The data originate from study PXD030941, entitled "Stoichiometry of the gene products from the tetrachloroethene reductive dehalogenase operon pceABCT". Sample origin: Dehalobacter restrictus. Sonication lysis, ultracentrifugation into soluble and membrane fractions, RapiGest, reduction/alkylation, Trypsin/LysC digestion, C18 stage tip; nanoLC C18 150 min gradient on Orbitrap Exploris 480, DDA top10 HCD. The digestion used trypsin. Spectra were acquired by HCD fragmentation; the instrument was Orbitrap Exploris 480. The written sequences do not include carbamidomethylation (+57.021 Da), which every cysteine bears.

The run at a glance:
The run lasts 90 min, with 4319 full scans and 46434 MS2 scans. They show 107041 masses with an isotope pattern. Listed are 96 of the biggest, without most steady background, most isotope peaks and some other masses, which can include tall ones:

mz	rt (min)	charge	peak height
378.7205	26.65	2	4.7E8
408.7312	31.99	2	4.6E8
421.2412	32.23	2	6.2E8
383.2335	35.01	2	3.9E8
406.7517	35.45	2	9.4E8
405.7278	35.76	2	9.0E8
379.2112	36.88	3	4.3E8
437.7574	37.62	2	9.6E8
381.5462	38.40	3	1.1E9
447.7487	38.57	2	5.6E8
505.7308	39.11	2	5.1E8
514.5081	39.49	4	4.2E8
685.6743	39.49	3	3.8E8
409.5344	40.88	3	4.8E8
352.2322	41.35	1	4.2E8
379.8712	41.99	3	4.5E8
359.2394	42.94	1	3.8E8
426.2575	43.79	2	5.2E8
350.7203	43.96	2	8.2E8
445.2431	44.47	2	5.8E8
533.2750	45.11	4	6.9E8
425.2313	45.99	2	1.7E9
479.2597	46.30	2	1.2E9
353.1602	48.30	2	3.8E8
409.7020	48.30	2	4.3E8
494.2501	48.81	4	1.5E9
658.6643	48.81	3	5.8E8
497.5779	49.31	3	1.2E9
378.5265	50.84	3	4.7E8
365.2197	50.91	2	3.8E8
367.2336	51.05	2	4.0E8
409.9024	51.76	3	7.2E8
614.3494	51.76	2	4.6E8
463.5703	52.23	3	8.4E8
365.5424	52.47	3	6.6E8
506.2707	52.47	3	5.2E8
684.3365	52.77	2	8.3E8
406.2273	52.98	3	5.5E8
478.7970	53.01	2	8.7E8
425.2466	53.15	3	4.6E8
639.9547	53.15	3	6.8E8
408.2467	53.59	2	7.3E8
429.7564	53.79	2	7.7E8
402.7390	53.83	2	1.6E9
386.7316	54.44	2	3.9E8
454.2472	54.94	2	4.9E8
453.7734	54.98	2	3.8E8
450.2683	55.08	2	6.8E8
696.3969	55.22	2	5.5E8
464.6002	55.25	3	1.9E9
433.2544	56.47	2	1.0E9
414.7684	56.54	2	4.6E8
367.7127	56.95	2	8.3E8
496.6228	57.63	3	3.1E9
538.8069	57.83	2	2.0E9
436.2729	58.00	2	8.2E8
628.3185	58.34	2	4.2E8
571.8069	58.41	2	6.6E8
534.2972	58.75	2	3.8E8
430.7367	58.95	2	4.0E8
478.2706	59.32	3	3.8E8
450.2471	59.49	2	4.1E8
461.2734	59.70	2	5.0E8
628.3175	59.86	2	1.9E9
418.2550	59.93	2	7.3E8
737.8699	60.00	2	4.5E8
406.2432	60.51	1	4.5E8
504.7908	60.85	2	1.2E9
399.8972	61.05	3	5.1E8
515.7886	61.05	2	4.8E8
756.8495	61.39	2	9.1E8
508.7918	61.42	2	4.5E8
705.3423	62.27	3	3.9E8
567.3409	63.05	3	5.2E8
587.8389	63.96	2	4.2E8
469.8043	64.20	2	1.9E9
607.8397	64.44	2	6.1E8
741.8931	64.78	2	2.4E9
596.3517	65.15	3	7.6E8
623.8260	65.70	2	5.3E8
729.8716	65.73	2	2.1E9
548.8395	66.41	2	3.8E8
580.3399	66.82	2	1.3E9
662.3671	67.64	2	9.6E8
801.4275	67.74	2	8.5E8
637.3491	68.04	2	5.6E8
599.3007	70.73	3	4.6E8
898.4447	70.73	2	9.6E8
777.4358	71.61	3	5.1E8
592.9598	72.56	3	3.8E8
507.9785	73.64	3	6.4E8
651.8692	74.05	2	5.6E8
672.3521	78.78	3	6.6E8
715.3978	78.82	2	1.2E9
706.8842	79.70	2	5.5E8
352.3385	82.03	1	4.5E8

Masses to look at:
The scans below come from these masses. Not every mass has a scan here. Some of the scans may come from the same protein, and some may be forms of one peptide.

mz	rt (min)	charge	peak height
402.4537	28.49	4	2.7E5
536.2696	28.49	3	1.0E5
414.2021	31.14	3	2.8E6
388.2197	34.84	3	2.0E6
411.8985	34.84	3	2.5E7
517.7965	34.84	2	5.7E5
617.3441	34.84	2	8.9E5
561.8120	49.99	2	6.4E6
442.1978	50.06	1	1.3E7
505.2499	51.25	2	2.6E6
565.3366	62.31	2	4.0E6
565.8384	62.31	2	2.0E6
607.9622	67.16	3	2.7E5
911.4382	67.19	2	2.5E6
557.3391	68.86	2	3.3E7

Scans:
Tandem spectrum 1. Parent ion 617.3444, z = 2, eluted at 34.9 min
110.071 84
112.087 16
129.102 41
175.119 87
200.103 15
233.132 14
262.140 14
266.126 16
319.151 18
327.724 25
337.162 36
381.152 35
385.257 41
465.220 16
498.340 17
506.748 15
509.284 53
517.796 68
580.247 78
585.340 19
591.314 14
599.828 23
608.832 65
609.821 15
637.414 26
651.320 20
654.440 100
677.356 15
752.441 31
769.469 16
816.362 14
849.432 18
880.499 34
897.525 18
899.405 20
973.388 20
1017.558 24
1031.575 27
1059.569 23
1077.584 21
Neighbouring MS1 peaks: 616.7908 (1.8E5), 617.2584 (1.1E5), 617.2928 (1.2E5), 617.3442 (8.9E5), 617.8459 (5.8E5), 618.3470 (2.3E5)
First choice: AQHQDIRPLR
Match probability: 0.99
Close rivals: -
Source protein: Homoserine O-acetyltransferase (metA, A0A857DKD8)
Assignments: 110.07 (imm. H); 112.09 (imm. R-NH3); 175.12 (y1); 200.10 (b2); 266.13 (QH internal); 319.15 (b3-H2O); 327.72 (y5^2); 337.16 (b3); 381.15 (HQD internal); 385.26 (y3); 465.22 (b4); 509.28 (y8-NH3^2); 517.80 (y8^2); 580.25 (b5); 608.83 (parent-NH3^2); 637.41 (y5-NH3); 654.44 (y5); 752.44 (y6-NH3); 769.47 (y6); 849.43 (b7); 880.50 (y7-NH3); 897.53 (y7); 1017.56 (y8-NH3); 1031.58 (a9); 1059.57 (b9)

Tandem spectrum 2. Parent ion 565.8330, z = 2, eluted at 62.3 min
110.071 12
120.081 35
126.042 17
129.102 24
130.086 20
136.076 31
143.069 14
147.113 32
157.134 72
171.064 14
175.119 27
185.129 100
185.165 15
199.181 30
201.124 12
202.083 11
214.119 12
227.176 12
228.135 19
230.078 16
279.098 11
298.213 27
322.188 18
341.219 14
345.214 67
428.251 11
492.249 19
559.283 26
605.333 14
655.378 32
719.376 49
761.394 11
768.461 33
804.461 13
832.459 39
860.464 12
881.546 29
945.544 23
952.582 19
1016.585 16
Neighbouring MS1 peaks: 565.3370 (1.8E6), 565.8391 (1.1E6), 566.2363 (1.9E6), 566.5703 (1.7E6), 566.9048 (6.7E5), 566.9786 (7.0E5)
First choice: IALLNLM(ox)PTK selected as M+1
Match probability: 0.90
Close rivals: -
Source protein: Homoserine O-acetyltransferase (metA, A0A857DKD8)
Assignments: 129.10 (y1-H2O); 130.09 (y1-NH3); 147.11 (y1); 157.13 (a2); 185.13 (b2); 199.18 (LL-CO internal); 227.18 (LL internal); 228.14 (LN internal); 298.21 (b3); 341.22 (LLN internal); 345.21 (y3); 428.25 (y4-CH4SO); 492.25 (y4); 605.33 (y5); 655.38 (y6-CH4SO); 719.38 (y6); 768.46 (y7-CH4SO); 832.46 (y7); 881.55 (y8-CH4SO); 945.54 (y8); 952.58 (y9-CH4SO); 1016.59 (y9)

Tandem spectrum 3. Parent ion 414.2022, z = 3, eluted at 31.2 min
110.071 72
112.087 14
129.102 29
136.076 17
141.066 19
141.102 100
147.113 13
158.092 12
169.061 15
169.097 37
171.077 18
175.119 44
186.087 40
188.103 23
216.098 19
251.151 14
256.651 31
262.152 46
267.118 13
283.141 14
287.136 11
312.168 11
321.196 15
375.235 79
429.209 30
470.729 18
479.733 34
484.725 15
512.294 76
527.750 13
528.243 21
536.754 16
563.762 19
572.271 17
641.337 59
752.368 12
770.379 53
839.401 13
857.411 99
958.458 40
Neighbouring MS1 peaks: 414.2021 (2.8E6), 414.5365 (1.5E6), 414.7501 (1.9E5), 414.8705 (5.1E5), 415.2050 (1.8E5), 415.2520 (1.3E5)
First choice: PANTSEEHLSR
Match probability: 0.99
Close rivals: -
Source protein: Homoserine O-acetyltransferase (metA, A0A857DKD8)
Assignments: 110.07 (imm. H); 112.09 (imm. R-NH3); 141.10 (a2); 158.09 (y1-NH3); 169.10 (b2); 175.12 (y1); 186.09 (AN internal); 188.10 (NT-CO internal); 216.10 (NT internal); 251.15 (HL internal); 256.65 (y4^2); 262.15 (y2); 283.14 (b3); 287.14 (ANT internal); 312.17 (y5-H2O^2); 375.24 (y3); 429.21 (y7^2); 470.73 (y8-H2O^2); 479.73 (y8^2); 512.29 (y4); 527.75 (y9-H2O^2); 528.24 (y9-NH3^2); 536.75 (y9^2); 563.76 (y10-NH3^2); 572.27 (y10^2); 641.34 (y5); 752.37 (y6-H2O); 770.38 (y6); 839.40 (y7-H2O); 857.41 (y7); 958.46 (y8)

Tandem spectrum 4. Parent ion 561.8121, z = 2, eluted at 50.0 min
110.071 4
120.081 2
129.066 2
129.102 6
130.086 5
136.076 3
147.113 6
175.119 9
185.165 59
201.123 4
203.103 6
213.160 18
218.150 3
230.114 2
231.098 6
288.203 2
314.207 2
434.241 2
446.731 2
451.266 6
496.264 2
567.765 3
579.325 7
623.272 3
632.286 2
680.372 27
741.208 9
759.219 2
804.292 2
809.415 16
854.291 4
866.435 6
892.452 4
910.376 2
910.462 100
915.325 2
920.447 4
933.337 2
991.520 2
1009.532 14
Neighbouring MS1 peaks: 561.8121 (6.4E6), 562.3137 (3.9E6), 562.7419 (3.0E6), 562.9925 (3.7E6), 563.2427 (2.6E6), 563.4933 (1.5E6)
First choice: IVTETQYLR
Match probability: 0.99
Close rivals: -
Source protein: Homoserine O-acetyltransferase (metA, A0A857DKD8)
Assignments: 136.08 (imm. Y); 175.12 (y1); 185.17 (a2); 201.12 (VT internal); 203.10 (TE-CO internal); 213.16 (b2); 230.11 (TQ internal); 231.10 (TE internal); 288.20 (y2); 314.21 (b3); 434.24 (y3-NH3); 446.73 (y7-H2O^2); 451.27 (y3); 496.26 (y8-H2O^2); 579.33 (y4); 680.37 (y5); 809.42 (y6); 892.45 (y7-H2O); 910.46 (y7); 991.52 (y8-H2O); 1009.53 (y8)

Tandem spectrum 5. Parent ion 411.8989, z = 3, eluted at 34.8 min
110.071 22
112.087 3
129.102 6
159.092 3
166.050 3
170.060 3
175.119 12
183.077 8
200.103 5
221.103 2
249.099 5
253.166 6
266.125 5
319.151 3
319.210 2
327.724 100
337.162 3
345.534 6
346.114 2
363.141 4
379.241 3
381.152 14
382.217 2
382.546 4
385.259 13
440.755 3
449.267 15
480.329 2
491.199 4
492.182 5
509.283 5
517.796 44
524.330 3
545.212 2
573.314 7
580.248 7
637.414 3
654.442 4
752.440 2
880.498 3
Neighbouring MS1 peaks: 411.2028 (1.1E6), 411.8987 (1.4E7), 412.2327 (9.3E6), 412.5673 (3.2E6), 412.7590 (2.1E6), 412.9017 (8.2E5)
The same neutral mass as scan 1, at another charge and at about the same time. Recurring here: scan 1's b2, b3, b5, y1, y3, y5, y5^2 and y8^2.
First choice: AQHQDIRPLR
Match probability: 0.99
Close rivals: -
Source protein: Homoserine O-acetyltransferase (metA, A0A857DKD8)
Assignments: 110.07 (imm. H); 112.09 (imm. R-NH3); 175.12 (y1); 183.08 (b2-NH3); 200.10 (b2); 266.13 (QH internal); 319.15 (b3-H2O); 319.21 (y5-NH3^2); 327.72 (y5^2); 337.16 (b3); 345.53 (y8^3); 381.15 (HQD internal); 385.26 (y3); 440.76 (y7-NH3^2); 449.27 (y7^2); 480.33 (IRPL internal); 509.28 (y8-NH3^2); 517.80 (y8^2); 524.33 (y4-NH3); 573.31 (y9-NH3^2); 580.25 (b5); 637.41 (y5-NH3); 654.44 (y5); 752.44 (y6-NH3); 880.50 (y7-NH3)

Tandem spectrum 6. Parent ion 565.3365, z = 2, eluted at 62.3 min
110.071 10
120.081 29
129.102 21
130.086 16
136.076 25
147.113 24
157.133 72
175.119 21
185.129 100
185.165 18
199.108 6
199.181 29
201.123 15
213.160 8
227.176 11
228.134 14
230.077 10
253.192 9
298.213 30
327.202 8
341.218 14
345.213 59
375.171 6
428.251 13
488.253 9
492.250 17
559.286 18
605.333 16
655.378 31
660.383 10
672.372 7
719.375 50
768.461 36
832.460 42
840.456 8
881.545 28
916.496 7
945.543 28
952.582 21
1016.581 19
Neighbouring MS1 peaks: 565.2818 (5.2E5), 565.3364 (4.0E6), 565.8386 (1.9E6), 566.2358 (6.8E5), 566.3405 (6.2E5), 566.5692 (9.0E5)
First choice: IALLNLM(ox)PTK
Match probability: 0.99
Close rivals: -
Source protein: Homoserine O-acetyltransferase (metA, A0A857DKD8)
Assignments: 129.10 (y1-H2O); 130.09 (y1-NH3); 147.11 (y1); 157.13 (a2); 185.13 (b2); 199.11 (PT internal); 199.18 (LL-CO internal); 227.18 (LL internal); 228.13 (LN internal); 298.21 (b3); 327.20 (y3-H2O); 341.22 (LLN internal); 345.21 (y3); 375.17 (NLM(ox) internal); 428.25 (y4-CH4SO); 488.25 (LNLM(ox) internal); 492.25 (y4); 605.33 (y5); 655.38 (y6-CH4SO); 719.38 (y6); 768.46 (y7-CH4SO); 832.46 (y7); 881.55 (y8-CH4SO); 945.54 (y8); 952.58 (y9-CH4SO); 1016.58 (y9)

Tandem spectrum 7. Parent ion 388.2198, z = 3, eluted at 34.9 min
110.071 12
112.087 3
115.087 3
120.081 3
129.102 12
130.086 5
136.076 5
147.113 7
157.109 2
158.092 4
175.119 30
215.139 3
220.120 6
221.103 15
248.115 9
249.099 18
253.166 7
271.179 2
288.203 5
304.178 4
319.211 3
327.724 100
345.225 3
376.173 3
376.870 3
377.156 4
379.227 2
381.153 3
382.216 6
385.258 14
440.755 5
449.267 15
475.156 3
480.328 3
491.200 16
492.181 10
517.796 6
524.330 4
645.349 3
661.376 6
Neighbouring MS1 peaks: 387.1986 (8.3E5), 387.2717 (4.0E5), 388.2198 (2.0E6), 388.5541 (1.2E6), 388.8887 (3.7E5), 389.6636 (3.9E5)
Relative to scan 1, this peptide measures about 71.04 Da lighter. The two peak together, so the shorter may have broken off the longer in the ion source. The peaks in common include that scan's y1, y3, y5^2 and y8^2.
First choice: QHQDIRPLR
Match probability: 0.99
Close rivals: -
Source protein: Homoserine O-acetyltransferase (metA, A0A857DKD8)
Assignments: 110.07 (imm. H); 112.09 (imm. R-NH3); 157.11 (y1-H2O); 158.09 (y1-NH3); 175.12 (y1); 248.12 (b2-H2O); 249.10 (b2-NH3); 271.18 (y4^2); 288.20 (y2); 319.21 (y5-NH3^2); 327.72 (y5^2); 376.17 (b3-H2O); 377.16 (b3-NH3); 381.15 (HQD internal); 382.22 (parent-H2O^3); 385.26 (y3); 440.76 (y7-NH3^2); 449.27 (y7^2); 480.33 (IRPL internal); 491.20 (b4-H2O); 492.18 (b4-NH3); 517.80 (y8^2); 524.33 (y4-NH3)

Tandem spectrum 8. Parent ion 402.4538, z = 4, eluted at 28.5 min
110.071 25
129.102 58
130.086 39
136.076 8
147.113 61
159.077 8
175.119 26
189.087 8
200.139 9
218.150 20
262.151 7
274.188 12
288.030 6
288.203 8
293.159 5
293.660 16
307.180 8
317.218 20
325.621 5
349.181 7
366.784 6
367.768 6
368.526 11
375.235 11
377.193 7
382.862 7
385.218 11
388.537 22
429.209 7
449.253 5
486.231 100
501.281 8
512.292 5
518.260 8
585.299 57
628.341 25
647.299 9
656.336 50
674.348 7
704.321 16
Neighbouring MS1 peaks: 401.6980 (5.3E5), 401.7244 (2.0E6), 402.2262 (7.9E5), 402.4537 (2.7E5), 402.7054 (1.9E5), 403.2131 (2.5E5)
Relative to scan 3, the neutral mass is about 366.20 Da heavier. Recurring here: that scan's y1, y2, y3, y4 and y7^2.
First choice: THKPANTSEEHLSR
Match probability: 0.85
Close rivals: another sequence or form 0.15
Source protein: Homoserine O-acetyltransferase (metA, A0A857DKD8)
Assignments: 110.07 (imm. H); 175.12 (y1); 262.15 (y2); 375.24 (y3); 377.19 (y13^4); 429.21 (y7^2); 512.29 (y4)

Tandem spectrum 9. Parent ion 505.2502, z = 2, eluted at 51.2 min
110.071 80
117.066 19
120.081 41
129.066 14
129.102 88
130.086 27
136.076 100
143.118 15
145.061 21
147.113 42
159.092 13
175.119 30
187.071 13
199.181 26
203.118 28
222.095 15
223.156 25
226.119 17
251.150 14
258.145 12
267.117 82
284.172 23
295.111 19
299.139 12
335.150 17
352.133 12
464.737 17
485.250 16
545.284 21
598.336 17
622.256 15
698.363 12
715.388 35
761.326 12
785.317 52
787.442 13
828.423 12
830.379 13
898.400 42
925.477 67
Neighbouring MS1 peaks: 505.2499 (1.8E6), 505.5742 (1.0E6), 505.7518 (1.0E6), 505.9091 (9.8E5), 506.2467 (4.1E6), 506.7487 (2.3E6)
First choice: M(ox)FGIFNHK
Match probability: 0.99
Close rivals: -
Source protein: Homoserine O-acetyltransferase (metA, A0A857DKD8)
Assignments: 110.07 (imm. H); 120.08 (imm. F); 129.10 (y1-H2O); 130.09 (y1-NH3); 147.11 (y1); 267.12 (a2); 284.17 (y2); 295.11 (b2); 352.13 (b3); 545.28 (y4); 698.36 (y6-NH3); 715.39 (y6)

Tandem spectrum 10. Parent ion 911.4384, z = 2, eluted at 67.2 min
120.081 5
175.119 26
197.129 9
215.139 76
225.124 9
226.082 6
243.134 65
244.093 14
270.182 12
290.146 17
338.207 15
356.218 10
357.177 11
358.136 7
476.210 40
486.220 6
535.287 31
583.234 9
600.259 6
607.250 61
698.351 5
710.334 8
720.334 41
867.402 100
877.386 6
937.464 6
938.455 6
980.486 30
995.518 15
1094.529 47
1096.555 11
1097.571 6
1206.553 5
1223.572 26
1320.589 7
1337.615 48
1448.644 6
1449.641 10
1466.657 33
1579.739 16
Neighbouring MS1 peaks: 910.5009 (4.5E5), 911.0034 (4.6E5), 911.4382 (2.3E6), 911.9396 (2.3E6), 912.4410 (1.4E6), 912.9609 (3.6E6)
First choice: EILENENIFIMGEDR
Match probability: 0.99
Close rivals: -
Source protein: Homoserine O-acetyltransferase (metA, A0A857DKD8)
Assignments: 120.08 (imm. F); 175.12 (y1); 215.14 (a2); 225.12 (b2-H2O); 226.08 (EN-H2O internal); 243.13 (b2); 244.09 (EN internal); 290.15 (y2); 338.21 (b3-H2O); 356.22 (b3); 357.18 (LEN internal); 358.14 (NEN internal); 476.21 (y4); 486.22 (LENE internal); 607.25 (y5); 710.33 (b6-H2O); 720.33 (y6); 867.40 (y7); 937.46 (b8-H2O); 938.46 (b8-NH3); 980.49 (y8); 1094.53 (y9); 1206.55 (y10-NH3); 1223.57 (y10); 1320.59 (y11-NH3); 1337.62 (y11); 1448.64 (y12-H2O); 1449.64 (y12-NH3); 1466.66 (y12); 1579.74 (y13)
Likely interfering peptide: GVILNNLTPSLYPQYK (2+, m/z 910.50): 270.18 (b3); 535.29 (y4); 698.35 (y5); 995.52 (y8)

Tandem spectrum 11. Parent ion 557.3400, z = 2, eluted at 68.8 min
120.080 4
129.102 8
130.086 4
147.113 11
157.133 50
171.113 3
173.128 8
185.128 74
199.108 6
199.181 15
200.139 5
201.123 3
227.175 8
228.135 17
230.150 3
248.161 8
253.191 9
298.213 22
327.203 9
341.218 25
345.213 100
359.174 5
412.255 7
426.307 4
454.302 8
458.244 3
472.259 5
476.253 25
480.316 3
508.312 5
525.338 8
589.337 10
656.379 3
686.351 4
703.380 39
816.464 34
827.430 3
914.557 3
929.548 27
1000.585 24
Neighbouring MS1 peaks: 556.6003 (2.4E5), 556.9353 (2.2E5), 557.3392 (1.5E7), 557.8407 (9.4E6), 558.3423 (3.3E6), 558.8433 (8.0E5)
Against scan 6, the neutral mass is about 15.99 Da lighter. The peaks in common include scan 6's b2, b3, y1 and y3. Moved by the same mass: that scan's y4 to 476.25, y5 to 589.34, y6 to 703.38, y7 to 816.46, y8 to 929.55.
First choice: IALLNLMPTK
Match probability: 0.99
Close rivals: -
Source protein: Homoserine O-acetyltransferase (metA, A0A857DKD8)
Assignments: 129.10 (y1-H2O); 130.09 (y1-NH3); 147.11 (y1); 157.13 (a2); 171.11 (PT-CO internal); 185.13 (b2); 199.11 (PT internal); 199.18 (LL-CO internal); 200.14 (LN-CO internal); 227.18 (LL internal); 228.14 (LN internal); 230.15 (y2-H2O); 248.16 (y2); 298.21 (b3); 327.20 (y3-H2O); 341.22 (LLN internal); 345.21 (y3); 359.17 (NLM internal); 412.26 (ALLN internal); 454.30 (LLNL internal); 458.24 (y4-H2O); 472.26 (LNLM internal); 476.25 (y4); 508.31 (b5-NH3); 525.34 (b5); 589.34 (y5); 686.35 (y6-NH3); 703.38 (y6); 816.46 (y7); 929.55 (y8); 1000.59 (y9)

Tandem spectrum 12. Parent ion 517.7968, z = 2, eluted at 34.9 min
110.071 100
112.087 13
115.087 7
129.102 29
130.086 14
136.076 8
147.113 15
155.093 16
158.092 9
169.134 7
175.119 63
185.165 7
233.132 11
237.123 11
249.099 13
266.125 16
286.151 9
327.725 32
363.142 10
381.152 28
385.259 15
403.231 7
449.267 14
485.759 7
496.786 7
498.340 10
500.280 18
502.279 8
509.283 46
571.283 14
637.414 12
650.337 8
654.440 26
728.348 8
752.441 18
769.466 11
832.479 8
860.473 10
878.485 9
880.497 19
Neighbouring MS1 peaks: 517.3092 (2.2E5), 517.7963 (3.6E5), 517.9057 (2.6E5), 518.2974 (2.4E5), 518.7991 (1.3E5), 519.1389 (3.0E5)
Relative to scan 7, this peptide measures about 128.06 Da lighter. The two peak together, so the shorter may have broken off the longer in the ion source. Recurring here: that scan's y1, y3, y5^2 and y7^2.
First choice: HQDIRPLR
Match probability: 0.99
Close rivals: -
Source protein: Homoserine O-acetyltransferase (metA, A0A857DKD8)
Assignments: 110.07 (imm. H); 112.09 (imm. R-NH3); 158.09 (y1-NH3); 175.12 (y1); 249.10 (b2-NH3); 266.13 (b2); 327.73 (y5^2); 363.14 (b3-H2O); 381.15 (b3); 385.26 (y3); 449.27 (y7^2); 509.28 (parent-NH3^2); 637.41 (y5-NH3); 650.34 (b5); 654.44 (y5); 752.44 (y6-NH3); 769.47 (y6); 832.48 (a7); 860.47 (b7); 880.50 (y7-NH3)

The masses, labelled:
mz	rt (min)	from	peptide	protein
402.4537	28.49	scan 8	THKPANTSEEHLSR	metA
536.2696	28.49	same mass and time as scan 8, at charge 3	THKPANTSEEHLSR	metA
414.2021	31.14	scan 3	PANTSEEHLSR	metA
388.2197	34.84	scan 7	QHQDIRPLR	metA
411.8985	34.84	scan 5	AQHQDIRPLR	metA
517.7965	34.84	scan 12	HQDIRPLR	metA
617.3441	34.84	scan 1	AQHQDIRPLR	metA
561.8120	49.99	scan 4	IVTETQYLR	metA
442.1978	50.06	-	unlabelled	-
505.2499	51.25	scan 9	M(ox)FGIFNHK	metA
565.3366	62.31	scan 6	IALLNLM(ox)PTK	metA
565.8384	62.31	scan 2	IALLNLM(ox)PTK selected as M+1	metA
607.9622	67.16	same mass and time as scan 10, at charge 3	EILENENIFIMGEDR	metA
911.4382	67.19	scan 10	EILENENIFIMGEDR	metA
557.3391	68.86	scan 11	IALLNLMPTK	metA

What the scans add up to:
- Scans 1, 2, 3, 4, 5, 6, 7, 8, 9, 10, 11 and 12: 9 peptides of Homoserine O-acetyltransferase (metA, A0A857DKD8). These scans cover residues 13-56, 74-87 and 164-171 of its 310 residues.